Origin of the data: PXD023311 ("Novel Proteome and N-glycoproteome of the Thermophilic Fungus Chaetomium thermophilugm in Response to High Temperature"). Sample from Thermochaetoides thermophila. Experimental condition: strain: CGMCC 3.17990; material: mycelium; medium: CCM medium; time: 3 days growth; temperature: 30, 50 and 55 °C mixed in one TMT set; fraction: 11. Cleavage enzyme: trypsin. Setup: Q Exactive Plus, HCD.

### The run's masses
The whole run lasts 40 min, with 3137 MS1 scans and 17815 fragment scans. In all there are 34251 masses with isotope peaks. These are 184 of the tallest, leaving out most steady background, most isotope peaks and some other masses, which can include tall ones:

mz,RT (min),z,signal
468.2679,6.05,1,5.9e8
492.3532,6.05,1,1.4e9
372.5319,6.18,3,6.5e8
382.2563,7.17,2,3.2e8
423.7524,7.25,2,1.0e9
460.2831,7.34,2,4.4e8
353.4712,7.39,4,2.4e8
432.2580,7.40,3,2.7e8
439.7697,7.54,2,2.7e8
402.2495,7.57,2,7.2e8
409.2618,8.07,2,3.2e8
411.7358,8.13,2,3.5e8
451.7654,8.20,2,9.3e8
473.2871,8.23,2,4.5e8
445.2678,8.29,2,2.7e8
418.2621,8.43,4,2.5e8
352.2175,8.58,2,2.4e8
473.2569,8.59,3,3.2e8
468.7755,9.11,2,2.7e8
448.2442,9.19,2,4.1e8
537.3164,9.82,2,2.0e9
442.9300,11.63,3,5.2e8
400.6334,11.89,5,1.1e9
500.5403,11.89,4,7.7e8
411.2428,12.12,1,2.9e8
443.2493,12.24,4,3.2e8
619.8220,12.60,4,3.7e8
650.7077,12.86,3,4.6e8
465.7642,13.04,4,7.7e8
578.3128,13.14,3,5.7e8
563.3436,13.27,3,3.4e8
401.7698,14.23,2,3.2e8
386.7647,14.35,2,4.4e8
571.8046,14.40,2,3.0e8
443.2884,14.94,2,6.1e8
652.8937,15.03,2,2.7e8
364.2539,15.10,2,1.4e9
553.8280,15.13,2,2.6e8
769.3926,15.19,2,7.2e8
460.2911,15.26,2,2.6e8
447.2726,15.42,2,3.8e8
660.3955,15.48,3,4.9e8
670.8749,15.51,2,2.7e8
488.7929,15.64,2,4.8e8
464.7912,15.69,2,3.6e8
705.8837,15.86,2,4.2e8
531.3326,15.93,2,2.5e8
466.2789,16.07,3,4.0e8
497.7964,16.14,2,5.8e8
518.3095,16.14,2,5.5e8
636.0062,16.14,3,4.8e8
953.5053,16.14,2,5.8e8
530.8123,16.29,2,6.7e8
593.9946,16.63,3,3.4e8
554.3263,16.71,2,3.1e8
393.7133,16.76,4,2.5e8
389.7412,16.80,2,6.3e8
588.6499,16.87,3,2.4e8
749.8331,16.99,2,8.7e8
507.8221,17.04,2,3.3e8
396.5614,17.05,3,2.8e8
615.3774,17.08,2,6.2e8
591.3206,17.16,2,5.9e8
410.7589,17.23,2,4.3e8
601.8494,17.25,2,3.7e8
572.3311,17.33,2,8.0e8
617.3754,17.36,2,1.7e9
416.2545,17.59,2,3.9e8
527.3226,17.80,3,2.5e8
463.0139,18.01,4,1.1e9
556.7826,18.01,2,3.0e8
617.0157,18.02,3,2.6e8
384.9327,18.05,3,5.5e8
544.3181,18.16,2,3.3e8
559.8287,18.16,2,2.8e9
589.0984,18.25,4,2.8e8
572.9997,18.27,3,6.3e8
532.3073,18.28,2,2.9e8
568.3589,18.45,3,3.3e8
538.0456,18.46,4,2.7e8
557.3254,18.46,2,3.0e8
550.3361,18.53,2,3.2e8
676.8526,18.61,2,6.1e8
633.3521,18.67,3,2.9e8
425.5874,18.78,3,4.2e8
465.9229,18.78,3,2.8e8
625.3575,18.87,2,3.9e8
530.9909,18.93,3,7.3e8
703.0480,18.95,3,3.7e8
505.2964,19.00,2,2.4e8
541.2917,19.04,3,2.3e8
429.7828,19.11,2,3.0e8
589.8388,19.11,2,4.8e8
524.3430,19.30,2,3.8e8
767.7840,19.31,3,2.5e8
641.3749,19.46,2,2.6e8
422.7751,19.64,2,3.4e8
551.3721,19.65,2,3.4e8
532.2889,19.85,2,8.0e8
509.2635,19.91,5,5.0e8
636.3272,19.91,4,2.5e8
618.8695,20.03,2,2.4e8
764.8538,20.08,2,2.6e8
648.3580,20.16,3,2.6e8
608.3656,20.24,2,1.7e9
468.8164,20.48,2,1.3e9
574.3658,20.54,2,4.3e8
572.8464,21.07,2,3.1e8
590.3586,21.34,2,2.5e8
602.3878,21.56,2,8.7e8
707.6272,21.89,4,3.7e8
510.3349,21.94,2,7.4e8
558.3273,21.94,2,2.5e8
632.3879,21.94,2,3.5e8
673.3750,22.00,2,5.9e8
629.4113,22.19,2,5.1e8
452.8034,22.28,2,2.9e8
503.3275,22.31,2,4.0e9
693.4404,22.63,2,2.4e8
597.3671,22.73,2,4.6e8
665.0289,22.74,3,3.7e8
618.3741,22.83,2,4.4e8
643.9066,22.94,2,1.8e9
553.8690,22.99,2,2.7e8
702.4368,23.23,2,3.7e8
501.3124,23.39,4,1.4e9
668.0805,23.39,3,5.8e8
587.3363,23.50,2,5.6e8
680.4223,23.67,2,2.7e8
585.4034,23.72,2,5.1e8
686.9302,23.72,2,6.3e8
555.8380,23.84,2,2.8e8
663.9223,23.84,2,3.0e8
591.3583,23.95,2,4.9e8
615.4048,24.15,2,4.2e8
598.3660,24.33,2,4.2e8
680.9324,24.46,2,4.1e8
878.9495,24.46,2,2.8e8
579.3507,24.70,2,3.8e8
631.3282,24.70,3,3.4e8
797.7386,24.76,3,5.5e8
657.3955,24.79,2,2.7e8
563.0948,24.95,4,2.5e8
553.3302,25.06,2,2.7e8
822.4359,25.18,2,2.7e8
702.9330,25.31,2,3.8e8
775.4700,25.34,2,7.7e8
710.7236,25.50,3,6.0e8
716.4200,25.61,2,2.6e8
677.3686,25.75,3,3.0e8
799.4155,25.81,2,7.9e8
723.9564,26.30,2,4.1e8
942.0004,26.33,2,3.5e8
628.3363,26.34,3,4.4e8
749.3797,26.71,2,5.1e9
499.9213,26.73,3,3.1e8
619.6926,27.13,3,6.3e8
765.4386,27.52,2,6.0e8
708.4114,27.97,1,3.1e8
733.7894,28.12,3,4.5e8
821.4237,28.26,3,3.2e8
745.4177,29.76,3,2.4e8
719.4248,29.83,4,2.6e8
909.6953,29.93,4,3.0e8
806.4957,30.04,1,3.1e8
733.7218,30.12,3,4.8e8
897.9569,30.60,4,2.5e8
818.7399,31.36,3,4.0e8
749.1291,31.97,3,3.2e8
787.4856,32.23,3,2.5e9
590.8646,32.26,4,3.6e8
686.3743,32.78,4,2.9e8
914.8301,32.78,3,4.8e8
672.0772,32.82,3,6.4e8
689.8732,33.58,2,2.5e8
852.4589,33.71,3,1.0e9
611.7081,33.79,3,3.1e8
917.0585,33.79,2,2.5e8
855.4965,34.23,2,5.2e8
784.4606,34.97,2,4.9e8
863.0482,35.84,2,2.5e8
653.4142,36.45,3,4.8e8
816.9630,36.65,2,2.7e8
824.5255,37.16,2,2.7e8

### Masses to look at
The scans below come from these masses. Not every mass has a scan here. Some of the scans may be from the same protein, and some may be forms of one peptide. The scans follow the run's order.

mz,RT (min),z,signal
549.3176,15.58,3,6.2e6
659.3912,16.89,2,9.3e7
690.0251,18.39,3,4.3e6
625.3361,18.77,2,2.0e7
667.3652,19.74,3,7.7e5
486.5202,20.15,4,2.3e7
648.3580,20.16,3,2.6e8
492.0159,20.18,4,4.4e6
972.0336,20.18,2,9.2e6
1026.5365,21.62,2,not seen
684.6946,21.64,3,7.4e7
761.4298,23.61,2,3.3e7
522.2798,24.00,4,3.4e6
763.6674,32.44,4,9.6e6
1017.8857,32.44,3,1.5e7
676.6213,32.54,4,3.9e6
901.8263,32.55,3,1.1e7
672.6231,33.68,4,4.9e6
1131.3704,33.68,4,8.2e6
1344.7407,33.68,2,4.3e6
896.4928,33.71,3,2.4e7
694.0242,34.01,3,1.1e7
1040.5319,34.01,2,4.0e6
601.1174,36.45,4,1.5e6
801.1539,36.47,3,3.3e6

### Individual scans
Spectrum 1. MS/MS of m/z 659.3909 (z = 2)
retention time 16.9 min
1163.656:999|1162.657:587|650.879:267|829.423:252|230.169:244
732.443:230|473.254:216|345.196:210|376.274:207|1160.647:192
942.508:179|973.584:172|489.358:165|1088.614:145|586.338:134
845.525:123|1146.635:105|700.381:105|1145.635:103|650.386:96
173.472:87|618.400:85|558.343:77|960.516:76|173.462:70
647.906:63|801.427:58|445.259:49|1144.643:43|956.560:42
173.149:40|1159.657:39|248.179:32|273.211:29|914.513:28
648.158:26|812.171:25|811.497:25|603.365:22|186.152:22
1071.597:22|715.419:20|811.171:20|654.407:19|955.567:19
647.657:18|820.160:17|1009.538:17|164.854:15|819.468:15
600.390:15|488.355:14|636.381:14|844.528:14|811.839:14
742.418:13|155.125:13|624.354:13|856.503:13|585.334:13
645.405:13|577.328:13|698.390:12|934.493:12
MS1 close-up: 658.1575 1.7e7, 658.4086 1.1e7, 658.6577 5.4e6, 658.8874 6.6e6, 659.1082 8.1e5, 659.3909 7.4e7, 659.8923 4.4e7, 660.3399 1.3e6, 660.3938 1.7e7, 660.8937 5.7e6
Peptide: [TMT6plex]-DQINELK[TMT6plex]
Match confidence: 90%
Close rivals: nothing close
Peaks accounted for: 230.17 [cleaved tag] | 345.20 [b1] | 376.27 [y1] | 445.26 [a2] | 473.25 [b2] | 489.36 [y2] | 558.34 [a3] | 586.34 [b3] | 600.39 [y3-H2O] | 618.40 [y3] | 650.39 [precursor-H2O(2+)] | 650.88 [precursor-NH3(2+)] | 700.38 [b4] | 715.42 [y4-NH3] | 732.44 [y4] | 801.43 [a5] | 829.42 [b5] | 845.53 [y5] | 914.51 [a6] | 942.51 [b6] | 955.57 [y6-H2O] | 956.56 [y6-NH3] | 973.58 [y6]

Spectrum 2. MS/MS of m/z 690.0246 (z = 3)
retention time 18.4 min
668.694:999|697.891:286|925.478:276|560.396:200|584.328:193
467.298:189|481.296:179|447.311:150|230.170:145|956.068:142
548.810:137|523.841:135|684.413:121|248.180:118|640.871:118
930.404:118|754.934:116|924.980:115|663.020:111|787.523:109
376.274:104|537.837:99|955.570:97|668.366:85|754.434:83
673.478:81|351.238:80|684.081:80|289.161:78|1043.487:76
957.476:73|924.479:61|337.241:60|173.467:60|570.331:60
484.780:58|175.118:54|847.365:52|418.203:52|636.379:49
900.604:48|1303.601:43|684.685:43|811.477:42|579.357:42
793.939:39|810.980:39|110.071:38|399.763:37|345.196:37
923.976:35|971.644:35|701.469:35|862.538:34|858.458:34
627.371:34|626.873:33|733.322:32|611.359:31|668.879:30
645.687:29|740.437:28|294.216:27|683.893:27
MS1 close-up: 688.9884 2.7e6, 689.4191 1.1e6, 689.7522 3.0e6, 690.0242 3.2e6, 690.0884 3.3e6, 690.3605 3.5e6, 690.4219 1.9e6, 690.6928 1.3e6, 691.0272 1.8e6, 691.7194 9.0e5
Peptide: [TMT6plex]-K[TMT6plex]NPYIM[Oxidation]NWEENR
Match confidence: 90%
Close rivals: nothing close
Peaks accounted for: 175.12 [y1] | 230.17 [cleaved tag] | 289.16 [y2] | 294.22 [b1(2+)] | 351.24 [b2(2+)] | 399.76 [b3(2+)] | 418.20 [y3] | 481.30 [b4(2+)] | 537.84 [b5(2+)] | 611.36 [b6(2+)] | 668.69 [precursor-CH4SO(3+)] | 673.48 [a2] | 701.47 [b2] | 733.32 [y5] | 847.37 [y6] | 930.40 [y7-CH4SO] | 1043.49 [y8-CH4SO] | 1303.60 [y10-CH4SO]
Probable second peptide in the scan: [TMT6plex]-DK[TMT6plex]HEQALNILAK[TMT6plex], 3+, precursor 689.75. Ions: 376.27 [y1] | 447.31 [y2] | 560.40 [y3] | 787.52 [y5] | 900.60 [y6] | 971.64 [y7]

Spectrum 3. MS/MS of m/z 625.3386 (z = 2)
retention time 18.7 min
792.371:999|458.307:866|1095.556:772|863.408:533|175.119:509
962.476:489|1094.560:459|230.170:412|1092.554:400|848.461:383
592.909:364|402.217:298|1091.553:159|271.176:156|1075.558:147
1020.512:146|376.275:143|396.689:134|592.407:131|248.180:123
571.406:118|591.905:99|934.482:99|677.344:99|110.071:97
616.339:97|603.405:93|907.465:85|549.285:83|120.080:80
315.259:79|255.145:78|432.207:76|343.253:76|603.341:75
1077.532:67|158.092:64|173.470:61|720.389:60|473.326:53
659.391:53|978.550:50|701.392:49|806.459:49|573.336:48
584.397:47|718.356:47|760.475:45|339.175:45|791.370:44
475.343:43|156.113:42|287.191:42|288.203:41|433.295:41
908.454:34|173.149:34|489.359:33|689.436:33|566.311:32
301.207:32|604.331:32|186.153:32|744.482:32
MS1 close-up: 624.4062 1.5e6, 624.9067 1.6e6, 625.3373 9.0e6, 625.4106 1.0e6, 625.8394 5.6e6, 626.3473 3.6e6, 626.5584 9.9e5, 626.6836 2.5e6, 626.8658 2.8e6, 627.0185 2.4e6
Peptide: [TMT6plex]-GDFQDAVIR
Match confidence: 99%
Close rivals: nothing close
Peaks accounted for: 120.08 [imm F] | 158.09 [y1-NH3] | 175.12 [y1] | 230.17 [cleaved tag] | 271.18 [y2-NH3] | 287.19 [b1] | 288.20 [y2] | 402.22 [b2] | 458.31 [y4] | 549.29 [b3] | 573.34 [y5] | 616.34 [precursor-H2O(2+)] | 677.34 [b4] | 701.39 [y6] | 792.37 [b5] | 848.46 [y7] | 863.41 [b6] | 934.48 [a7] | 962.48 [b7] | 1075.56 [b8]
Probable second peptide in the scan: [TMT6plex]-LSGTAFTAPR, 2+, precursor 625.36. Ions: 659.39 [b5] | 806.46 [b6] | 907.47 [y9] | 978.55 [b8]

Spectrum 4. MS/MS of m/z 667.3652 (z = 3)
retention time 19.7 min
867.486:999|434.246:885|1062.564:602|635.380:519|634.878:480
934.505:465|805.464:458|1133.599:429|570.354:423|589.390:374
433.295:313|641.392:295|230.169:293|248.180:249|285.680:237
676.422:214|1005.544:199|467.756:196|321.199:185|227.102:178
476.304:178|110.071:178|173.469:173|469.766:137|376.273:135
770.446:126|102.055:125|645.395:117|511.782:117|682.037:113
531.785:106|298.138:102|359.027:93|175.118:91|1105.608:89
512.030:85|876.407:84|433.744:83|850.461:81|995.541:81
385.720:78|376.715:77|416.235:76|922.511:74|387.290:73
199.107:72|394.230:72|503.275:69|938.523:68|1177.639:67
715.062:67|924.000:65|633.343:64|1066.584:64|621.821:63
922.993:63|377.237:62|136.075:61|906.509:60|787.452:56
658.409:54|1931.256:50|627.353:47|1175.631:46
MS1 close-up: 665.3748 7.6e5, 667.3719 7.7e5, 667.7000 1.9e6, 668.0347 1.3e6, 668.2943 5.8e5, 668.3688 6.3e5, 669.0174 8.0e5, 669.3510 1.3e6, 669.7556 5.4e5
Peptide: [TMT6plex]-FVLSEEAGAPEAH[Carbamidomethyl]K[TMT6plex]
Match confidence: 90%
Close rivals: nothing close
Peaks accounted for: 102.06 [imm E] | 110.07 [imm H] | 199.11 [internal PE-CO] | 227.10 [internal PE] | 230.17 [cleaved tag] | 285.68 [y2(2+)] | 298.14 [internal APE] | 321.20 [y3(2+)] | 376.27 [y1] | 376.72 [y4-H2O(2+)] | 377.24 [b1] | 385.72 [y4(2+)] | 434.25 [y5(2+)] | 469.77 [y6(2+)] | 476.30 [b2] | 570.35 [y2] | 589.39 [b3] | 641.39 [y3] | 658.41 [b4-H2O] | 676.42 [b4] | 787.45 [b5-H2O] | 805.46 [b5] | 850.46 [y5-NH3] | 867.49 [y5] | 906.51 [a6] | 934.51 [b6] | 938.52 [y6] | 995.54 [y7] | 1005.54 [b7] | 1062.56 [b8] | 1066.58 [y8] | 1105.61 [a9] | 1133.60 [b9]

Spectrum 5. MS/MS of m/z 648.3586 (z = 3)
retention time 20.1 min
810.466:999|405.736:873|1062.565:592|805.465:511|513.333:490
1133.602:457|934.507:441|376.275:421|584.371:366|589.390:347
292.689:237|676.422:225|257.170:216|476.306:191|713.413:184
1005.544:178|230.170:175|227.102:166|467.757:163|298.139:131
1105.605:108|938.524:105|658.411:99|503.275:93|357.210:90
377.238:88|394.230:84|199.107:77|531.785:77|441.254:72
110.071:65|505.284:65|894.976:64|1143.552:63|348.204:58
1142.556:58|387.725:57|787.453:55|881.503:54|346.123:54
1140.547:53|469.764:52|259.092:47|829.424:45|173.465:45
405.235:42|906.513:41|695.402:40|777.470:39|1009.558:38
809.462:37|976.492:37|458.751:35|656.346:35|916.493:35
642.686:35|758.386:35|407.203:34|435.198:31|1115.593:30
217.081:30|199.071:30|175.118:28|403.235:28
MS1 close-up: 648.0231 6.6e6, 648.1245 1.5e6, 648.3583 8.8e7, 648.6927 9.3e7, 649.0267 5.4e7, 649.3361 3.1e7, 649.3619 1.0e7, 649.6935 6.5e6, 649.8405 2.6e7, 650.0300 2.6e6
Compared with scan 4, the neutral mass is about 57.02 Da lighter. The peaks in common include scan 4's b3, b4, b5, b6, b7, b8, b9 and y1. Moved by the same mass, divided by the ion's charge: that scan's y2 to 513.33, y2(2+) to 257.17, y3 to 584.37, y3(2+) to 292.69, y4(2+) to 357.21.
Peptide: [TMT6plex]-FVLSEEAGAPEAHK[TMT6plex]
Match confidence: 99%
Close rivals: nothing close
Peaks accounted for: 110.07 [imm H] | 199.07 [internal SE-H2O] | 199.11 [internal PE-CO] | 217.08 [internal SE] | 227.10 [internal PE] | 230.17 [cleaved tag] | 257.17 [y2(2+)] | 259.09 [internal EE] | 292.69 [y3(2+)] | 298.14 [internal APE] | 346.12 [internal SEE] | 348.20 [y4-H2O(2+)] | 357.21 [y4(2+)] | 376.28 [y1] | 377.24 [b1] | 405.74 [y5(2+)] | 435.20 [internal PEAH] | 441.25 [y6(2+)] | 469.76 [y7(2+)] | 476.31 [b2] | 505.28 [y8(2+)] | 513.33 [y2] | 584.37 [y3] | 589.39 [b3] | 642.69 [precursor-NH3(3+)] | 658.41 [b4-H2O] | 676.42 [b4] | 695.40 [y4-H2O] | 713.41 [y4] | 777.47 [a5] | 787.45 [b5-H2O] | 805.47 [b5] | 810.47 [y5] | 881.50 [y6] | 906.51 [a6] | 916.49 [b6-H2O] | 934.51 [b6] | 938.52 [y7] | 1005.54 [b7] | 1009.56 [y8] | 1062.57 [b8] | 1105.61 [a9] | 1115.59 [b9-H2O] | 1133.60 [b9]

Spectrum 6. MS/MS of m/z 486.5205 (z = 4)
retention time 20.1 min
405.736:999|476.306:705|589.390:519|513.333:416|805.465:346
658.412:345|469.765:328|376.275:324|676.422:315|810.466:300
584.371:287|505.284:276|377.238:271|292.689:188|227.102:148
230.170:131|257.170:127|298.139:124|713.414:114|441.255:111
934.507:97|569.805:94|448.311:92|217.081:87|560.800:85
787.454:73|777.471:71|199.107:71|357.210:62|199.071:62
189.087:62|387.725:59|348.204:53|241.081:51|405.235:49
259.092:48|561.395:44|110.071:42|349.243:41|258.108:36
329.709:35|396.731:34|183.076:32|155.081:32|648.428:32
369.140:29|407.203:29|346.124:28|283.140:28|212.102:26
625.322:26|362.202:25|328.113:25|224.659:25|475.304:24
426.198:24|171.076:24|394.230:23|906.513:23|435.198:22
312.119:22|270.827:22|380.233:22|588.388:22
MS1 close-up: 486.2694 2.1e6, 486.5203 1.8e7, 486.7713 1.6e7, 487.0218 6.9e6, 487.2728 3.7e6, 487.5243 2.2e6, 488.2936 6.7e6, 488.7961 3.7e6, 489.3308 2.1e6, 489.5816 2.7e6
Same neutral mass as scan 5, at another charge and at about the same time. Recurring here: that scan's y3(2+), y4, y4(2+), y5, y5(2+), y6(2+), y7(2+) and y8(2+).
Peptide: [TMT6plex]-FVLSEEAGAPEAHK[TMT6plex]
Match confidence: 99%
Close rivals: nothing close
Peaks accounted for: 110.07 [imm H] | 189.09 [internal SE-CO] | 199.07 [internal SE-H2O] | 199.11 [internal PE-CO] | 217.08 [internal SE] | 227.10 [internal PE] | 230.17 [cleaved tag] | 241.08 [internal EE-H2O] | 257.17 [y2(2+)] | 258.11 [internal EAG] | 259.09 [internal EE] | 270.83 [y5(3+)] | 292.69 [y3(2+)] | 298.14 [internal APE] | 328.11 [internal SEE-H2O] | 346.12 [internal SEE] | 348.20 [y4-H2O(2+)] | 349.24 [a1] | 357.21 [y4(2+)] | 376.28 [y1] | 377.24 [b1] | 396.73 [y5-H2O(2+)] | 405.74 [y5(2+)] | 435.20 [internal PEAH] | 441.26 [y6(2+)] | 448.31 [a2] | 469.77 [y7(2+)] | 476.31 [b2] | 505.28 [y8(2+)] | 513.33 [y2] | 560.80 [y9-H2O(2+)] | 561.40 [a3] | 569.81 [y9(2+)] | 584.37 [y3] | 589.39 [b3] | 625.32 [y10-H2O(2+)] | 648.43 [a4] | 658.41 [b4-H2O] | 676.42 [b4] | 713.41 [y4] | 777.47 [a5] | 787.45 [b5-H2O] | 805.47 [b5] | 810.47 [y5] | 906.51 [a6] | 934.51 [b6]

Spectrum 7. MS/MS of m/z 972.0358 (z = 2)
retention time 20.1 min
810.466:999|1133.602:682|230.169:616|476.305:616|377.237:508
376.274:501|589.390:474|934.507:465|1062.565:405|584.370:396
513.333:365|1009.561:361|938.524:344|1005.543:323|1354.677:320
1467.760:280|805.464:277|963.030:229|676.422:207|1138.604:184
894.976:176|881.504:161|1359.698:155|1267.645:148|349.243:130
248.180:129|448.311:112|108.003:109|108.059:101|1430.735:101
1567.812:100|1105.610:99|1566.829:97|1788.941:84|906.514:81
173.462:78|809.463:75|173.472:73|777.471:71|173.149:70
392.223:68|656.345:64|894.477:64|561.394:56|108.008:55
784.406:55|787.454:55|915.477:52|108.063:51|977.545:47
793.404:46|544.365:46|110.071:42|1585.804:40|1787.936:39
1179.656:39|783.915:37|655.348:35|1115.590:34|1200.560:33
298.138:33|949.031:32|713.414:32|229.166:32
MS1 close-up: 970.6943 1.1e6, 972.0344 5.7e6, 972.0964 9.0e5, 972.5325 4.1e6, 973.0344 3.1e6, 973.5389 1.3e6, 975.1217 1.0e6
Same neutral mass as scan 5, at another charge and at about the same time. Shared peaks include scan 5's y1, y2, y3, y4, y5, y6, y7 and y8.
Peptide: [TMT6plex]-FVLSEEAGAPEAHK[TMT6plex]
Match confidence: 99%
Close rivals: nothing close
Peaks accounted for: 110.07 [imm H] | 230.17 [cleaved tag] | 298.14 [internal APE] | 349.24 [a1] | 376.27 [y1] | 377.24 [b1] | 448.31 [a2] | 476.31 [b2] | 513.33 [y2] | 561.39 [a3] | 584.37 [y3] | 589.39 [b3] | 676.42 [b4] | 713.41 [y4] | 777.47 [a5] | 783.92 [y13(2+)] | 784.41 [b13(2+)] | 787.45 [b5-H2O] | 805.46 [b5] | 810.47 [y5] | 881.50 [y6] | 906.51 [a6] | 934.51 [b6] | 938.52 [y7] | 963.03 [precursor-H2O(2+)] | 977.55 [a7] | 1005.54 [b7] | 1009.56 [y8] | 1062.57 [b8] | 1105.61 [a9] | 1115.59 [b9-H2O] | 1133.60 [b9] | 1138.60 [y9] | 1267.65 [y10] | 1354.68 [y11] | 1359.70 [b11] | 1430.74 [b12] | 1467.76 [y12] | 1566.83 [y13]

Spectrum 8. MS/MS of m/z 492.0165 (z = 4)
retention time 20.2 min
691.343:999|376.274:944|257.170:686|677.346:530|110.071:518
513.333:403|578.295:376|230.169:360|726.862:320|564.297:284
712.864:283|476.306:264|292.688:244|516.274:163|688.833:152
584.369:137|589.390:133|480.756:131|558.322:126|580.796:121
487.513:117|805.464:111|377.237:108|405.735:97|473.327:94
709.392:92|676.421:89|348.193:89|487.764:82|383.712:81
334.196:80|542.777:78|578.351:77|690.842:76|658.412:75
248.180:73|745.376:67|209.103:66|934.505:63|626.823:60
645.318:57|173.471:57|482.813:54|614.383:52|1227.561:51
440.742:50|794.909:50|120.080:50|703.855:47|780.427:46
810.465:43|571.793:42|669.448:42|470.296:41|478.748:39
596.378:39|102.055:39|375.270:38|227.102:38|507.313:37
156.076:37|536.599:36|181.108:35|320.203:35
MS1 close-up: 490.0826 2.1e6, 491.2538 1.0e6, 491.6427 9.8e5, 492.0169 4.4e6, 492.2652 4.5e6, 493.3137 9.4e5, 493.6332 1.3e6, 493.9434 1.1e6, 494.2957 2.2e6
Peptide: no confident match

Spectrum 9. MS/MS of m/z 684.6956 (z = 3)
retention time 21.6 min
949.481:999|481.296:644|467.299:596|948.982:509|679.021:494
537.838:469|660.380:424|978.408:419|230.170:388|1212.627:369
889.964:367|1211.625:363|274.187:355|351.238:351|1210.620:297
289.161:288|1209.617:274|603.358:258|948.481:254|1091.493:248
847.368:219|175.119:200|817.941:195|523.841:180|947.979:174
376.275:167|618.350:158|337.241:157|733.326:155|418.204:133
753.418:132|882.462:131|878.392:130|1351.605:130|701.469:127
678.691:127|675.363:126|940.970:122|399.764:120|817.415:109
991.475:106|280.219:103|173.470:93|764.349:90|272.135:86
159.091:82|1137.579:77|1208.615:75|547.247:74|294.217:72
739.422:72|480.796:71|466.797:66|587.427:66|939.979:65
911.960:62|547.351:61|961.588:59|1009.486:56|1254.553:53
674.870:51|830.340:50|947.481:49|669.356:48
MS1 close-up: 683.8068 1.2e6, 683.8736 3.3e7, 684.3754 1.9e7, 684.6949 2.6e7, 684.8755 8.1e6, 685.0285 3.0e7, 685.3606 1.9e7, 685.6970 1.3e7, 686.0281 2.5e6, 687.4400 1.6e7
Relative to scan 2, this peptide measures about 15.99 Da lighter. Recurring here: scan 2's b3(2+), b4(2+), b5(2+), y1, y2, y3, y5 and y6. Moved by the same mass, divided by the ion's charge: scan 2's b6(2+) to 603.36.
Peptide: [TMT6plex]-K[TMT6plex]NPYIMNWEENR
Match confidence: 99%
Close rivals: nothing close
Peaks accounted for: 159.09 [imm W] | 175.12 [y1] | 230.17 [cleaved tag] | 272.14 [y2-NH3] | 289.16 [y2] | 294.22 [b1(2+)] | 351.24 [b2(2+)] | 399.76 [b3(2+)] | 418.20 [y3] | 481.30 [b4(2+)] | 537.84 [b5(2+)] | 547.25 [y4] | 587.43 [b1] | 603.36 [b6(2+)] | 660.38 [b7(2+)] | 678.69 [precursor-H2O(3+)] | 679.02 [precursor-NH3(3+)] | 701.47 [b2] | 733.33 [y5] | 753.42 [b8(2+)] | 817.94 [b9(2+)] | 830.34 [y6-NH3] | 847.37 [y6] | 882.46 [b10(2+)] | 961.59 [b4] | 978.41 [y7] | 1091.49 [y8] | 1254.55 [y9] | 1351.61 [y10]

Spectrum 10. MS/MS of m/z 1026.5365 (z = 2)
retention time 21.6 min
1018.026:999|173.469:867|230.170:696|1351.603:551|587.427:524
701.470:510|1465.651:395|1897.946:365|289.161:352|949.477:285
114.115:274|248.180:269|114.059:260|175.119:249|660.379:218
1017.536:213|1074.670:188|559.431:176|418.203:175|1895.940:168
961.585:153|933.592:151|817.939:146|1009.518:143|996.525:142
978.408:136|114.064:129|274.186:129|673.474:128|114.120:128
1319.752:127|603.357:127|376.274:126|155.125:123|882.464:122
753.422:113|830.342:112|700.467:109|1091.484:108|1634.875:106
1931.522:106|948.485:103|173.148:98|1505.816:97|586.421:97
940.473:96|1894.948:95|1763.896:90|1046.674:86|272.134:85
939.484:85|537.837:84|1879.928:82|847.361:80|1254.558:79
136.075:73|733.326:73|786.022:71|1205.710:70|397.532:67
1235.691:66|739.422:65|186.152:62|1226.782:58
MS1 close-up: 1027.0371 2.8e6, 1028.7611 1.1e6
The same neutral mass as scan 9, at another charge and at about the same time. Recurring here: that scan's y2, y3, y5, y6, y7, y8, y9 and y10.
Peptide: [TMT6plex]-K[TMT6plex]NPYIMNWEENR
Match confidence: 99%
Close rivals: nothing close
Peaks accounted for: 136.08 [imm Y] | 175.12 [y1] | 230.17 [cleaved tag] | 272.13 [y2-NH3] | 289.16 [y2] | 418.20 [y3] | 559.43 [a1] | 587.43 [b1] | 603.36 [b6(2+)] | 660.38 [b7(2+)] | 673.47 [a2] | 701.47 [b2] | 733.33 [y5] | 753.42 [b8(2+)] | 817.94 [b9(2+)] | 830.34 [y6-NH3] | 847.36 [y6] | 882.46 [b10(2+)] | 933.59 [a4] | 939.48 [b11(2+)] | 961.59 [b4] | 978.41 [y7] | 1017.54 [precursor-H2O(2+)] | 1018.03 [precursor-NH3(2+)] | 1046.67 [a5] | 1074.67 [b5] | 1091.48 [y8] | 1205.71 [b6] | 1254.56 [y9] | 1319.75 [b7] | 1351.60 [y10] | 1465.65 [y11] | 1634.88 [b9]

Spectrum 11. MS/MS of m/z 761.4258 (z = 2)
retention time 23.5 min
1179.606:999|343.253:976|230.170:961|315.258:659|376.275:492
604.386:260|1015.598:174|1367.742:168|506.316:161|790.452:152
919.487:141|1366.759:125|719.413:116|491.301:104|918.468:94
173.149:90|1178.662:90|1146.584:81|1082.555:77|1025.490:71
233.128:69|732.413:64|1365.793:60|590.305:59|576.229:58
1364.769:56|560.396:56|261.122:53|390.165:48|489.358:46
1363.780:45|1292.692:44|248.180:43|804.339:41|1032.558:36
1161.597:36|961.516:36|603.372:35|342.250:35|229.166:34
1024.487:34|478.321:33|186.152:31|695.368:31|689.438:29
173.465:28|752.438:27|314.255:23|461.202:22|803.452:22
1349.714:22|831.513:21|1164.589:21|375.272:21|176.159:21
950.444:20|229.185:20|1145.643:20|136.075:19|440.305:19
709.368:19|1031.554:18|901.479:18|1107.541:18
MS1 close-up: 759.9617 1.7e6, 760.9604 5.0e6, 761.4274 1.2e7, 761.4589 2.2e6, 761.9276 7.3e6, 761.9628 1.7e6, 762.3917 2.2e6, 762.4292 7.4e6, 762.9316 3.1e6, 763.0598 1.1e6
Peptide: [TMT6plex]-IPYEADLDK[TMT6plex]
Match confidence: 90%
Close rivals: nothing close
Peaks accounted for: 136.08 [imm Y] | 230.17 [cleaved tag] | 233.13 [internal PY-CO] | 261.12 [internal PY] | 315.26 [a1] | 343.25 [b1] | 376.28 [y1] | 390.17 [internal PYE] | 440.31 [b2] | 461.20 [internal PYEA] | 491.30 [y2] | 576.23 [internal PYEAD] | 590.31 [y8(2+)] | 603.37 [b3] | 604.39 [y3] | 719.41 [y4] | 732.41 [b4] | 790.45 [y5] | 803.45 [b5] | 901.48 [y6-H2O] | 918.47 [b6] | 919.49 [y6] | 1031.55 [b7] | 1082.56 [y7] | 1146.58 [b8] | 1161.60 [y8-H2O] | 1179.61 [y8]
Probable second peptide in the scan: [TMT6plex]-IYPSAAEALK[TMT6plex], 2+, precursor 760.96. Ions: 489.36 [y2] | 506.32 [b2] | 560.40 [y3] | 689.44 [y4] | 831.51 [y6] | 961.52 [b7] | 1015.60 [y8] | 1032.56 [b8] | 1145.64 [b9] | 1178.66 [y9]

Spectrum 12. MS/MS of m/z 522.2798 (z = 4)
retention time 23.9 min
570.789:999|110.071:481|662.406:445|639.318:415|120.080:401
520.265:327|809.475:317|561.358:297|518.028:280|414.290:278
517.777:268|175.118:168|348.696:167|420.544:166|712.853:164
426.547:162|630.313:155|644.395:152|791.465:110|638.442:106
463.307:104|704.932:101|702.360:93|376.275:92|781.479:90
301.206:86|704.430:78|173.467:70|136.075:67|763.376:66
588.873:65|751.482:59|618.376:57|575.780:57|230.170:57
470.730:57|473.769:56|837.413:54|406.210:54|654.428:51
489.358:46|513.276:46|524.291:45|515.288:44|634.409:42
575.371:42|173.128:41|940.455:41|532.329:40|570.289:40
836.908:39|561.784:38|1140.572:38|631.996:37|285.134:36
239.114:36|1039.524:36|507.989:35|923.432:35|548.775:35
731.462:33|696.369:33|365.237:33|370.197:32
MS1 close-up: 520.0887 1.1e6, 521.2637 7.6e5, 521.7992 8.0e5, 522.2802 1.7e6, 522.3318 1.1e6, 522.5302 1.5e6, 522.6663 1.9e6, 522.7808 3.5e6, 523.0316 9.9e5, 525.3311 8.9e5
Peptide: no reliable match

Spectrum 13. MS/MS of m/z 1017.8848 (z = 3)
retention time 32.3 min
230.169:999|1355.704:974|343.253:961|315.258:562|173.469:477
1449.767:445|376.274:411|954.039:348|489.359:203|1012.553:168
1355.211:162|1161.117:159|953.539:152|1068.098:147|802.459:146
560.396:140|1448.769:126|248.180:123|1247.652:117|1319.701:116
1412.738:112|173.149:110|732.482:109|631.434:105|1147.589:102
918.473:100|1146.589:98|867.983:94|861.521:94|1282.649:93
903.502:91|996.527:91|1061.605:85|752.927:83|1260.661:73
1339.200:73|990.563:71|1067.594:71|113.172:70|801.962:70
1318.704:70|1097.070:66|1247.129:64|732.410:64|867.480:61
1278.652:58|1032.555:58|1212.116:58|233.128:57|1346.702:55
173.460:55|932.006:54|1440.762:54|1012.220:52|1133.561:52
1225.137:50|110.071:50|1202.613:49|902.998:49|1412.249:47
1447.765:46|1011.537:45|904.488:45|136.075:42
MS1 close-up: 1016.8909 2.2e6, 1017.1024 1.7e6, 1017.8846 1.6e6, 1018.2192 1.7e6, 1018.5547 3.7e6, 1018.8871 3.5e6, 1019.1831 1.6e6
Compared with scan 11, the neutral mass is about 1529.80 Da heavier. Recurring here: scan 11's b1, b4, b6, b8 and y1. Moved by the same mass, divided by the ion's charge: scan 11's y8(2+) to 1355.21 (y21(2+) here).
Peptide: [TMT6plex]-IPYEADLDK[TMT6plex]VMAGEAEETAAIK[TMT6plex]
Match confidence: 99%
Close rivals: nothing close
Peaks accounted for: 136.08 [imm Y] | 230.17 [cleaved tag] | 315.26 [a1] | 343.25 [b1] | 376.27 [y1] | 489.36 [y2] | 560.40 [y3] | 631.43 [y4] | 732.41 [b4] | 732.48 [y5] | 801.96 [b10(2+)] | 861.52 [y6] | 867.48 [b11(2+)] | 867.98 [b11(2+) M+1] | 903.00 [b12(2+)] | 903.50 [b12(2+) M+1] | 918.47 [b6] | 953.54 [y14(2+)] | 990.56 [y7] | 1012.22 [precursor-NH3(3+)] | 1012.55 [precursor-NH3(3+) M+1] | 1061.61 [y8] | 1067.59 [y16(2+)] | 1068.10 [y16(2+) M+1] | 1146.59 [b8] | 1147.59 [b8 M+1] | 1202.61 [b18-NH3(2+)] | 1225.14 [y19(2+)] | 1247.65 [y10] | 1318.70 [y11] | 1346.70 [y21-NH3(2+)] | 1355.21 [y21(2+)]

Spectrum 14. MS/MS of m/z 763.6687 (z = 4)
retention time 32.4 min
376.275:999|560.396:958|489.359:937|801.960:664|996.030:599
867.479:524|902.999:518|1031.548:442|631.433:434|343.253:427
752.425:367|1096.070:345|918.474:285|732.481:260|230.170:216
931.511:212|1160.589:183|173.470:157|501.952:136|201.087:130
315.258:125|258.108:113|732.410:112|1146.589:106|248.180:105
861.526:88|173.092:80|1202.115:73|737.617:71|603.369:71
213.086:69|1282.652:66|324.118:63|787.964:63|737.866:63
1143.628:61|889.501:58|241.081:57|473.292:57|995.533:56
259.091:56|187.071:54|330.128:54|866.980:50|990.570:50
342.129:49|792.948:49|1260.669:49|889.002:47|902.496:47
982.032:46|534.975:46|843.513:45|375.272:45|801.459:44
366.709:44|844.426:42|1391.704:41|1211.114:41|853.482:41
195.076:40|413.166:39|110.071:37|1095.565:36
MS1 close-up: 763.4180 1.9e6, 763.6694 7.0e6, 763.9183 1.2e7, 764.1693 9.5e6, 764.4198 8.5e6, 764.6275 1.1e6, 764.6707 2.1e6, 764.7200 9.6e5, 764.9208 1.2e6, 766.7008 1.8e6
Same neutral mass as scan 13, in a different charge state and at about the same time. Recurring here: scan 13's b12(2+), y1, y2, y3, y4, y5, y6 and y7.
Peptide: [TMT6plex]-IPYEADLDK[TMT6plex]VMAGEAEETAAIK[TMT6plex]
Match confidence: 99%
Close rivals: nothing close
Peaks accounted for: 173.09 [internal TA] | 187.07 [internal AD] | 201.09 [internal EA] | 230.17 [cleaved tag] | 241.08 [internal EE-H2O] | 258.11 [internal AGE] | 259.09 [internal EE] | 315.26 [a1] | 330.13 [internal EAE] | 343.25 [b1] | 376.28 [y1] | 473.29 [internal DK[TMT6plex]] | 489.36 [y2] | 560.40 [y3] | 603.37 [b3] | 631.43 [y4] | 732.41 [b4] | 732.48 [y5] | 752.43 [b9(2+)] | 792.95 [b10-H2O(2+)] | 801.96 [b10(2+)] | 843.51 [y6-H2O] | 861.53 [y6] | 867.48 [b11(2+)] | 903.00 [b12(2+)] | 918.47 [b6] | 931.51 [b13(2+)] | 990.57 [y7] | 996.03 [b14(2+)] | 1096.07 [b16(2+)] | 1146.59 [b8] | 1160.59 [b17(2+)] | 1202.12 [b18-H2O(2+)] | 1211.11 [b18(2+)]

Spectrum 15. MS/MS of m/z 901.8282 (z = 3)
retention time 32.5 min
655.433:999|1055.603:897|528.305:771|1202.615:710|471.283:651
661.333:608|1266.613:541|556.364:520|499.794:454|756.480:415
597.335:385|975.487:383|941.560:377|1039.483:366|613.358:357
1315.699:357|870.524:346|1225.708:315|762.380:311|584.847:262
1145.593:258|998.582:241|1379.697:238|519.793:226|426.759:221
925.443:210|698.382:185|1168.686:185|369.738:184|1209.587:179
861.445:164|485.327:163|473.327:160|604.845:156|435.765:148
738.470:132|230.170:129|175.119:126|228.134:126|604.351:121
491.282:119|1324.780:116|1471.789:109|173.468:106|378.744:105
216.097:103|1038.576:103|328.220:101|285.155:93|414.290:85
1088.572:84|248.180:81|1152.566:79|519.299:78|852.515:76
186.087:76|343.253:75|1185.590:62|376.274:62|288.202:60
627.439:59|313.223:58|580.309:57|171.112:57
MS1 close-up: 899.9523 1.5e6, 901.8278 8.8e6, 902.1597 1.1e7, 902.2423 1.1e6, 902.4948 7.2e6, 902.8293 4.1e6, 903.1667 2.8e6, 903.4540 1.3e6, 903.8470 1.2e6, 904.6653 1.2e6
Peptide: [TMT6plex]-LAAAVTNAGGLGVLGGINYTPEM[Oxidation]LR
Match confidence: 99%
Close rivals: nothing close
Peaks accounted for: 171.11 [internal AV] | 175.12 [y1] | 186.09 [internal NA] | 216.10 [internal TN] | 228.13 [internal IN] | 230.17 [cleaved tag] | 285.16 [internal GIN] | 288.20 [y2] | 343.25 [b1] | 414.29 [b2] | 485.33 [b3] | 556.36 [b4] | 597.34 [y5-CH4SO] | 627.44 [a5] | 655.43 [b5] | 661.33 [y5] | 698.38 [y6-CH4SO] | 738.47 [b6-H2O] | 756.48 [b6] | 762.38 [y6] | 852.52 [b7-H2O] | 861.45 [y7-CH4SO] | 870.52 [b7] | 925.44 [y7] | 941.56 [b8] | 975.49 [y8-CH4SO] | 998.58 [b9] | 1038.58 [b10-NH3] | 1039.48 [y8] | 1055.60 [b10] | 1088.57 [y9-CH4SO] | 1145.59 [y23(2+)] | 1152.57 [y9] | 1168.69 [b11] | 1202.62 [y11-CH4SO] | 1209.59 [y10] | 1225.71 [b12] | 1266.61 [y11] | 1315.70 [y12-CH4SO] | 1324.78 [b13] | 1379.70 [y12] | 1471.79 [y14-CH4SO]

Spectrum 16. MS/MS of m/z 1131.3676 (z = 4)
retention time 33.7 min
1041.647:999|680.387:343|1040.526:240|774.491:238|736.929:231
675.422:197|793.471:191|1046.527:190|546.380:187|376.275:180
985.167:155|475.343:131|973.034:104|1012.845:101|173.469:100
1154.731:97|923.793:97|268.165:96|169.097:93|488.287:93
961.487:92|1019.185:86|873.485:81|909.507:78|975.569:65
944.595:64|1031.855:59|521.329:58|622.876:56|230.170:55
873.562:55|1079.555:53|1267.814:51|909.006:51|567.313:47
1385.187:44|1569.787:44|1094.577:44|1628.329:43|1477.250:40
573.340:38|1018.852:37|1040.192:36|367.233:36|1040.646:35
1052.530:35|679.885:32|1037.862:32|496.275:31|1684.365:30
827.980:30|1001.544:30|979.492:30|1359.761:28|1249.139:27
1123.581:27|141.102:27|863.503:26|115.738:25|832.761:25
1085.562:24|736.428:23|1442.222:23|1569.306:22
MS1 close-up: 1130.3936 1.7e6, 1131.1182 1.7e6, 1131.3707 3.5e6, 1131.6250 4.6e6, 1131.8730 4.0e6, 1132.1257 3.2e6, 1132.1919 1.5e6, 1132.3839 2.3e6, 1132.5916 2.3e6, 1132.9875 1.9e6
Peptide: [TMT6plex]-K[TMT6plex]C[Carbamidomethyl]LDLGVDIIC[Carbamidomethyl]AQGGEGGGHTGDIATTVLIPAVVEAVK[TMT6plex] selected as M+1
Match confidence: 99%
Close rivals: nothing close
Peaks accounted for: 141.10 [internal PA-CO] | 169.10 [internal PA] | 230.17 [cleaved tag] | 268.17 [internal PAV] | 367.23 [internal PAVV] | 376.28 [y1] | 475.34 [y2] | 488.29 [b4(2+)] | 496.28 [internal PAVVE] | 521.33 [y8(2+)] | 546.38 [y3] | 567.31 [internal PAVVEA] | 573.34 [b6(2+)] | 622.88 [b7(2+)] | 675.42 [y4] | 680.39 [b8(2+)] | 736.93 [b9(2+)] | 774.49 [y5] | 793.47 [b10(2+)] | 832.76 [b20(3+)] | 873.49 [b11(2+)] | 873.56 [y6] | 909.01 [b12(2+)] | 909.51 [b12(2+) M+1] | 923.79 [b23(3+)] | 944.60 [y7] | 961.49 [b24(3+)] | 973.03 [b13(2+)] | 975.57 [b4] | 985.17 [b25(3+)] | 1001.54 [b14(2+)] | 1018.85 [b26(3+)] | 1019.19 [b26(3+) M+1] | 1041.65 [y8] | 1052.53 [b27(3+)] | 1085.56 [b28(3+)] | 1094.58 [b16(2+)] | 1154.73 [y9] | 1267.81 [y10] | 1359.76 [b8] | 1385.19 [b23(2+)] | 1477.25 [b25(2+)] | 1569.79 [b27-NH3(2+)] | 1684.37 [b29(2+)]

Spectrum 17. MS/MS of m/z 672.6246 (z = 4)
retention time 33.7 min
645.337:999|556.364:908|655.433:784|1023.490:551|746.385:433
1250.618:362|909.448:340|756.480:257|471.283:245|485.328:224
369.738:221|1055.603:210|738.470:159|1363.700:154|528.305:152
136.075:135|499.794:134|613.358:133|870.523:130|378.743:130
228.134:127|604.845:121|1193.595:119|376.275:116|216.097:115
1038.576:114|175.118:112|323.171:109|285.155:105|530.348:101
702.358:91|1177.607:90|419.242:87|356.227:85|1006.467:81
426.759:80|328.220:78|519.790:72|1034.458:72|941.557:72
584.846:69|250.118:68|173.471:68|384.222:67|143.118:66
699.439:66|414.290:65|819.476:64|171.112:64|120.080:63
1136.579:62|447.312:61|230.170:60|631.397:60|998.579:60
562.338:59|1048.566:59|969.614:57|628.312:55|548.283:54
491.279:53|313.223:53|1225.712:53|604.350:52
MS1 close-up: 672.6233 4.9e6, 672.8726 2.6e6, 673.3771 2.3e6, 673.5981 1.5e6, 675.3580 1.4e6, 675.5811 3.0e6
Compared with scan 15, the neutral mass is about 15.99 Da lighter. Shared peaks include that scan's b5, b6, b7, b8, b9, b10, b12 and y1. Moved by the same mass: that scan's y5 to 645.34, y6 to 746.39, y7 to 909.45, y8 to 1023.49, y9 to 1136.58.
Peptide: [TMT6plex]-LAAAVTNAGGLGVLGGINYTPEMLR
Match confidence: 99%
Close rivals: nothing close
Peaks accounted for: 136.08 [imm Y] | 143.12 [internal AV-CO] | 171.11 [internal AV] | 175.12 [y1] | 216.10 [internal TN] | 228.13 [internal IN] | 230.17 [cleaved tag] | 285.16 [internal GIN] | 323.17 [y5(2+)] | 414.29 [b2] | 419.24 [y3] | 485.33 [b3] | 548.28 [y4] | 556.36 [b4] | 628.31 [y5-NH3] | 645.34 [y5] | 655.43 [b5] | 738.47 [b6-H2O] | 746.39 [y6] | 756.48 [b6] | 870.52 [b7] | 909.45 [y7] | 941.56 [b8] | 998.58 [b9] | 1006.47 [y8-NH3] | 1023.49 [y8] | 1038.58 [b10-NH3] | 1055.60 [b10] | 1136.58 [y9] | 1193.60 [y10] | 1225.71 [b12] | 1250.62 [y11] | 1363.70 [y12]

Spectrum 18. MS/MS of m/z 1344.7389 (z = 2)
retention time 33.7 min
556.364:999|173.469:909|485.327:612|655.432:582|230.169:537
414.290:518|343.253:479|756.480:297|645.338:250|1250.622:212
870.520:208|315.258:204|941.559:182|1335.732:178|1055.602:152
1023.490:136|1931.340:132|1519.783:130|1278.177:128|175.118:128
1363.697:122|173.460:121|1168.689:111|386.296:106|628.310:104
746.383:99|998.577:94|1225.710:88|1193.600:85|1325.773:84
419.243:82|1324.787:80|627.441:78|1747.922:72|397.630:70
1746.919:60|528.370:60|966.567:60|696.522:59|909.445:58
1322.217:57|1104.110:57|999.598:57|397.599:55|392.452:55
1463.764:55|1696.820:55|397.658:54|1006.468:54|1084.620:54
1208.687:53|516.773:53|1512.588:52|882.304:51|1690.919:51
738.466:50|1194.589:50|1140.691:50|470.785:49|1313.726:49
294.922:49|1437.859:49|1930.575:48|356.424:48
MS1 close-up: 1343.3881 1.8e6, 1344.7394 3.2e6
Peptide: [TMT6plex]-LAAAVTNAGGLGVLGGINYTPEMLR selected as M+1
Match confidence: 99%
Close rivals: nothing close
Peaks accounted for: 175.12 [y1] | 230.17 [cleaved tag] | 315.26 [a1] | 343.25 [b1] | 386.30 [a2] | 414.29 [b2] | 419.24 [y3] | 485.33 [b3] | 528.37 [a4] | 556.36 [b4] | 627.44 [a5] | 628.31 [y5-NH3] | 645.34 [y5] | 655.43 [b5] | 738.47 [b6-H2O] | 746.38 [y6] | 756.48 [b6] | 870.52 [b7] | 909.45 [y7] | 941.56 [b8] | 998.58 [b9] | 1006.47 [y8-NH3] | 1023.49 [y8] | 1055.60 [b10] | 1140.69 [a11] | 1168.69 [b11] | 1193.60 [y10] | 1208.69 [b12-NH3] | 1225.71 [b12] | 1250.62 [y11] | 1324.79 [b13] | 1335.73 [precursor-NH3(2+)] | 1363.70 [y12] | 1437.86 [b14] | 1519.78 [y14] | 1746.92 [y17] | 1747.92 [y17 M+1]

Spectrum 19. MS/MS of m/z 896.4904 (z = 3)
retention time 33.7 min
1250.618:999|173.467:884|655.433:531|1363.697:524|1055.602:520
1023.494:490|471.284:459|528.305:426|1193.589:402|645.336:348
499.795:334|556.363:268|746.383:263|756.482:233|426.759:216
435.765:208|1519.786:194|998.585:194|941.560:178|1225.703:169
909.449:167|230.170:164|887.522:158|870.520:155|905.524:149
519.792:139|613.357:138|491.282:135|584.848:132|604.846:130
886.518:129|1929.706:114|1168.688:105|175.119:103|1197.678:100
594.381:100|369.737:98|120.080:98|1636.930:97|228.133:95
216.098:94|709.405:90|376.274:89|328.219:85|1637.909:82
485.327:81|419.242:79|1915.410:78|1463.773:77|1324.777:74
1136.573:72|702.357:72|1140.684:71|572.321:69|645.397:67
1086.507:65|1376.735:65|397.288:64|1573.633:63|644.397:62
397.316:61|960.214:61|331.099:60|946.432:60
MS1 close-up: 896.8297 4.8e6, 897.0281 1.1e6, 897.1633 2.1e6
The same neutral mass as scan 17, in a different charge state and at about the same time. Recurring here: that scan's y5, y6, y7, y8, y9, y10, y11 and y12.
Peptide: [TMT6plex]-LAAAVTNAGGLGVLGGINYTPEMLR
Match confidence: 99%
Close rivals: nothing close
Peaks accounted for: 175.12 [y1] | 216.10 [internal TN] | 228.13 [internal IN] | 230.17 [cleaved tag] | 419.24 [y3] | 485.33 [b3] | 556.36 [b4] | 645.34 [y5] | 655.43 [b5] | 746.38 [y6] | 756.48 [b6] | 870.52 [b7] | 909.45 [y7] | 941.56 [b8] | 998.59 [b9] | 1023.49 [y8] | 1055.60 [b10] | 1136.57 [y9] | 1140.68 [a11] | 1168.69 [b11] | 1193.59 [y10] | 1225.70 [b12] | 1250.62 [y11] | 1324.78 [b13] | 1363.70 [y12] | 1519.79 [y14]

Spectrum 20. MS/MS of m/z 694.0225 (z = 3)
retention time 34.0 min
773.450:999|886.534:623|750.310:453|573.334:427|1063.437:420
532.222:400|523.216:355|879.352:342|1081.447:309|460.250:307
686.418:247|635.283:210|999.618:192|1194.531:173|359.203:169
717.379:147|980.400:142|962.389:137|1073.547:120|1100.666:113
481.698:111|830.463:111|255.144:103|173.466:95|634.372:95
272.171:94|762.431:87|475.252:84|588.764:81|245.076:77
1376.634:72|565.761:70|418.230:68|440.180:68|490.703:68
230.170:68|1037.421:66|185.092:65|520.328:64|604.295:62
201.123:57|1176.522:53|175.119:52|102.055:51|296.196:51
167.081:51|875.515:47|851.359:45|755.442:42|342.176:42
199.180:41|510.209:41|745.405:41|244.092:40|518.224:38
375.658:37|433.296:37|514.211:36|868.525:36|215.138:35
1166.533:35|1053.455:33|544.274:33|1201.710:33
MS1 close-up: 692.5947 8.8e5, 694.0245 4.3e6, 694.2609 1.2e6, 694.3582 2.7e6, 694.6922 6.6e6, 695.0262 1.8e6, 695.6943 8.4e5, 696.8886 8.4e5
Peptide: [TMT6plex]-GMGC[Carbamidomethyl]DETTLISILTSPR
Match confidence: 99%
Close rivals: nothing close
Peaks accounted for: 102.06 [imm E] | 167.08 [internal SP-H2O] | 175.12 [y1] | 185.09 [internal SP] | 201.12 [internal IS] | 215.14 [internal TL] | 230.17 [cleaved tag] | 245.08 [internal DE] | 255.14 [y2-NH3] | 272.17 [y2] | 342.18 [y3-NH3] | 359.20 [y3] | 418.23 [b2] | 460.25 [y4] | 475.25 [b3] | 573.33 [y5] | 635.28 [b4] | 686.42 [y6] | 750.31 [b5] | 755.44 [y7-H2O] | 773.45 [y7] | 851.36 [a6] | 868.53 [y8-H2O] | 879.35 [b6] | 886.53 [y8] | 962.39 [b7-H2O] | 980.40 [b7] | 999.62 [y9] | 1053.46 [a8] | 1063.44 [b8-H2O] | 1081.45 [b8] | 1100.67 [y10] | 1166.53 [a9] | 1176.52 [b9-H2O] | 1194.53 [b9] | 1201.71 [y11] | 1376.63 [b11-H2O]

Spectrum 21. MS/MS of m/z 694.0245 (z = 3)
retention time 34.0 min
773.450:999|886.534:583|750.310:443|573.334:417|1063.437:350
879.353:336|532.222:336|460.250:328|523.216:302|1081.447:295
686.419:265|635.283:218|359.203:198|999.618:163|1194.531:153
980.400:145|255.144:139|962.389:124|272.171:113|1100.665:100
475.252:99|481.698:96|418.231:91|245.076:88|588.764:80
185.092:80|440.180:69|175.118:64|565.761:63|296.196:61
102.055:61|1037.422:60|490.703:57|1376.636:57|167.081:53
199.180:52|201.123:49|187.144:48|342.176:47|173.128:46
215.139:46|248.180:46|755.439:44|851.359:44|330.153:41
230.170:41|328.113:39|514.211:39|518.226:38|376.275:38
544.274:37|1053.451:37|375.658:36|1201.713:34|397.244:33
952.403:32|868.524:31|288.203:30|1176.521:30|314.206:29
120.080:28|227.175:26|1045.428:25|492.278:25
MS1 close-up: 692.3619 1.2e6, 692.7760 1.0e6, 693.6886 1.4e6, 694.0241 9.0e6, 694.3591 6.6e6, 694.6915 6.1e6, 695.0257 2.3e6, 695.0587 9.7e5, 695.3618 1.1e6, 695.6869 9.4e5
Same precursor as scan 20 and at about the same time. Shared peaks include that scan's y4, y5, y6, y7, y8, y9, y10 and y11.
Peptide: [TMT6plex]-GMGC[Carbamidomethyl]DETTLISILTSPR
Match confidence: 99%
Close rivals: nothing close
Peaks accounted for: 102.06 [imm E] | 167.08 [internal SP-H2O] | 173.13 [internal IS-CO] | 175.12 [y1] | 185.09 [internal SP] | 187.14 [internal TL-CO] | 199.18 [internal LI-CO] | 201.12 [internal IS] | 215.14 [internal TL] | 227.18 [internal LI] | 230.17 [cleaved tag] | 245.08 [internal DE] | 255.14 [y2-NH3] | 272.17 [y2] | 296.20 [internal LIS-H2O] | 314.21 [internal LIS] | 342.18 [y3-NH3] | 359.20 [y3] | 418.23 [b2] | 460.25 [y4] | 475.25 [b3] | 573.33 [y5] | 635.28 [b4] | 686.42 [y6] | 750.31 [b5] | 755.44 [y7-H2O] | 773.45 [y7] | 851.36 [a6] | 868.52 [y8-H2O] | 879.35 [b6] | 886.53 [y8] | 952.40 [a7] | 962.39 [b7-H2O] | 980.40 [b7] | 999.62 [y9] | 1053.45 [a8] | 1063.44 [b8-H2O] | 1081.45 [b8] | 1100.67 [y10] | 1176.52 [b9-H2O] | 1194.53 [b9] | 1201.71 [y11] | 1376.64 [b11-H2O]

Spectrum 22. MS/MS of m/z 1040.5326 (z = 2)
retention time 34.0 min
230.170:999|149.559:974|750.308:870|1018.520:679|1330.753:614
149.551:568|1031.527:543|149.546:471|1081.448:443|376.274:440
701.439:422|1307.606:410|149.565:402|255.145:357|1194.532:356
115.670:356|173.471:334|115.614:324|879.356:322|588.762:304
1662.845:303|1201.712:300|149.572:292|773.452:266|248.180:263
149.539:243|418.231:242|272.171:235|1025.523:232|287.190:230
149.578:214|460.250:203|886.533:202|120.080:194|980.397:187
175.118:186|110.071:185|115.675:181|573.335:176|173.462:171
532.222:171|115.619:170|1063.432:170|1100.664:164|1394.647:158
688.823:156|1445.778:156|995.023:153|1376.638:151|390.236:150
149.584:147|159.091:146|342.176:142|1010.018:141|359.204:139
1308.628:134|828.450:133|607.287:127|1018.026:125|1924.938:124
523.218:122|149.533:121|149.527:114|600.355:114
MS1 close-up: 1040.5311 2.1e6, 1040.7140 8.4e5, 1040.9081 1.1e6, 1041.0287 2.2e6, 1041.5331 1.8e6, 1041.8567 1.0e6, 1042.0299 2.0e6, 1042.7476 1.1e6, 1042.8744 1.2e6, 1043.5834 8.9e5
Same neutral mass as scan 21, in a different charge state and at about the same time. Recurring here: that scan's y2, y3, y4, y5, y7, y8, y10 and y11.
Peptide: [TMT6plex]-GMGC[Carbamidomethyl]DETTLISILTSPR
Match confidence: 99%
Close rivals: nothing close
Peaks accounted for: 175.12 [y1] | 230.17 [cleaved tag] | 255.15 [y2-NH3] | 272.17 [y2] | 287.19 [b1] | 342.18 [y3-NH3] | 359.20 [y3] | 390.24 [a2] | 418.23 [b2] | 460.25 [y4] | 573.34 [y5] | 750.31 [b5] | 773.45 [y7] | 879.36 [b6] | 886.53 [y8] | 980.40 [b7] | 1031.53 [precursor-H2O(2+)] | 1063.43 [b8-H2O] | 1081.45 [b8] | 1100.66 [y10] | 1194.53 [b9] | 1201.71 [y11] | 1307.61 [b10] | 1330.75 [y12] | 1376.64 [b11-H2O] | 1394.65 [b11] | 1445.78 [y13] | 1662.85 [y15]

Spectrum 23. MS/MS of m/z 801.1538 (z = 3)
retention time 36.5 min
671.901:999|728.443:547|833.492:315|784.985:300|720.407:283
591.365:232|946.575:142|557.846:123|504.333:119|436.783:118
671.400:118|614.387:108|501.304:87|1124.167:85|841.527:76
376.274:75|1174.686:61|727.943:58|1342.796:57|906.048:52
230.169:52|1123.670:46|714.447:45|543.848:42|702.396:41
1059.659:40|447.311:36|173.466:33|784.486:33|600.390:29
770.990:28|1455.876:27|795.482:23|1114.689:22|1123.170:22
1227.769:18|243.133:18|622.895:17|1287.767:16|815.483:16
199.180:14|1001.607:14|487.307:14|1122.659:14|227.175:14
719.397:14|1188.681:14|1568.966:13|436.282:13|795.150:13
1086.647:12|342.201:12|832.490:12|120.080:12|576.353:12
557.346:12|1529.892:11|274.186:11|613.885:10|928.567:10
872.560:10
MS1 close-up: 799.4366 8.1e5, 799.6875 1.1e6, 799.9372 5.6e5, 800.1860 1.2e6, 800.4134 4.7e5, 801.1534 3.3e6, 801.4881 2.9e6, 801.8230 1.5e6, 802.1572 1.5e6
Peptide: [TMT6plex]-GK[TMT6plex]LN[Deamidated]ELIDIIIESGAK[TMT6plex]
Match confidence: 95%
Close rivals: nothing close
Peaks accounted for: 199.18 [internal LI-CO] | 227.18 [internal LI] | 230.17 [cleaved tag] | 243.13 [internal EL] | 342.20 [internal LID] | 376.27 [y1] | 436.78 [b4(2+)] | 447.31 [y2] | 487.31 [y3-NH3] | 501.30 [b5(2+)] | 504.33 [y3] | 557.85 [b6(2+)] | 591.37 [y4] | 614.39 [b7(2+)] | 671.90 [b8(2+)] | 702.40 [y5-H2O] | 720.41 [y5] | 728.44 [b9(2+)] | 784.99 [b10(2+)] | 795.15 [precursor-H2O(3+)] | 795.48 [precursor-NH3(3+)] | 815.48 [y6-H2O] | 833.49 [y6] | 841.53 [b11(2+)] | 872.56 [b4] | 906.05 [b12(2+)] | 928.57 [y7-H2O] | 946.58 [y7] | 1001.61 [b5] | 1059.66 [y8] | 1114.69 [b6] | 1174.69 [y9] | 1227.77 [b7] | 1287.77 [y10] | 1342.80 [b8] | 1455.88 [b9] | 1529.89 [y12] | 1568.97 [b10]

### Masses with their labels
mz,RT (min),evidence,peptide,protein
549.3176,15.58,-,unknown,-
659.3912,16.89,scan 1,[TMT6plex]-DQINELK[TMT6plex],2-nitropropane dioxygenase-like protein (G0S8M6)
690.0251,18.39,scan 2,[TMT6plex]-K[TMT6plex]NPYIM[Oxidation]NWEENR,2-nitropropane dioxygenase-like protein (G0S8M6)
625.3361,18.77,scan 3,[TMT6plex]-GDFQDAVIR,Annexin (G0SAF7)
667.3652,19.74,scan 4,[TMT6plex]-FVLSEEAGAPEAH[Carbamidomethyl]K[TMT6plex],2-nitropropane dioxygenase-like protein (G0S8M6)
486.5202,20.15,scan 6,[TMT6plex]-FVLSEEAGAPEAHK[TMT6plex],2-nitropropane dioxygenase-like protein (G0S8M6)
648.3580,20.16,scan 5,[TMT6plex]-FVLSEEAGAPEAHK[TMT6plex],2-nitropropane dioxygenase-like protein (G0S8M6)
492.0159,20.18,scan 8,unknown,-
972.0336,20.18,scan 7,[TMT6plex]-FVLSEEAGAPEAHK[TMT6plex],2-nitropropane dioxygenase-like protein (G0S8M6)
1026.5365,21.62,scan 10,[TMT6plex]-K[TMT6plex]NPYIMNWEENR,2-nitropropane dioxygenase-like protein (G0S8M6)
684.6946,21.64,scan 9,[TMT6plex]-K[TMT6plex]NPYIMNWEENR,2-nitropropane dioxygenase-like protein (G0S8M6)
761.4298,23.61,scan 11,[TMT6plex]-IPYEADLDK[TMT6plex],2-nitropropane dioxygenase-like protein (G0S8M6)
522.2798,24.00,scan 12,unknown,-
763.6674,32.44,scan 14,[TMT6plex]-IPYEADLDK[TMT6plex]VMAGEAEETAAIK[TMT6plex],2-nitropropane dioxygenase-like protein (G0S8M6)
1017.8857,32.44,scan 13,[TMT6plex]-IPYEADLDK[TMT6plex]VMAGEAEETAAIK[TMT6plex],2-nitropropane dioxygenase-like protein (G0S8M6)
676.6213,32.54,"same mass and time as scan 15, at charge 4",[TMT6plex]-LAAAVTNAGGLGVLGGINYTPEM[Oxidation]LR,2-nitropropane dioxygenase-like protein (G0S8M6)
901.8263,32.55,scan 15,[TMT6plex]-LAAAVTNAGGLGVLGGINYTPEM[Oxidation]LR,2-nitropropane dioxygenase-like protein (G0S8M6)
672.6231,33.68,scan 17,[TMT6plex]-LAAAVTNAGGLGVLGGINYTPEMLR,2-nitropropane dioxygenase-like protein (G0S8M6)
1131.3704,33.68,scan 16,[TMT6plex]-K[TMT6plex]C[Carbamidomethyl]LDLGVDIIC[Carbamidomethyl]AQGGEGGGHTGDIATTVLIPAVVEAVK[TMT6plex] selected as M+1,2-nitropropane dioxygenase-like protein (G0S8M6)
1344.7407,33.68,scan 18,[TMT6plex]-LAAAVTNAGGLGVLGGINYTPEMLR selected as M+1,2-nitropropane dioxygenase-like protein (G0S8M6)
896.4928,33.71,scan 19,[TMT6plex]-LAAAVTNAGGLGVLGGINYTPEMLR,2-nitropropane dioxygenase-like protein (G0S8M6)
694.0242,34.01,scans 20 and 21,[TMT6plex]-GMGC[Carbamidomethyl]DETTLISILTSPR,Annexin (G0SAF7)
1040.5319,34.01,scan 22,[TMT6plex]-GMGC[Carbamidomethyl]DETTLISILTSPR,Annexin (G0SAF7)
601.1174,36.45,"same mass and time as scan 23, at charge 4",[TMT6plex]-GK[TMT6plex]LN[Deamidated]ELIDIIIESGAK[TMT6plex],2-nitropropane dioxygenase-like protein (G0S8M6)
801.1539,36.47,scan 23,[TMT6plex]-GK[TMT6plex]LN[Deamidated]ELIDIIIESGAK[TMT6plex],2-nitropropane dioxygenase-like protein (G0S8M6)

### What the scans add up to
- Scans 1, 2, 4, 5, 6, 7, 9, 10, 11, 13, 14, 15, 16, 17, 18, 19 and 23: 8 peptides of 2-nitropropane dioxygenase-like protein (CTHT_0038630, G0S8M6, Chaetomium thermophilum). These scans cover residues 34-65, 98-113, 149-186, 228-241, 267-278 and 291-312 of its 382 residues.
- Scans 3, 20, 21 and 22: 2 peptides of Annexin (CTHT_0042110, G0SAF7, Chaetomium thermophilum). These scans cover residues 238-254 and 444-452 of its 533 residues.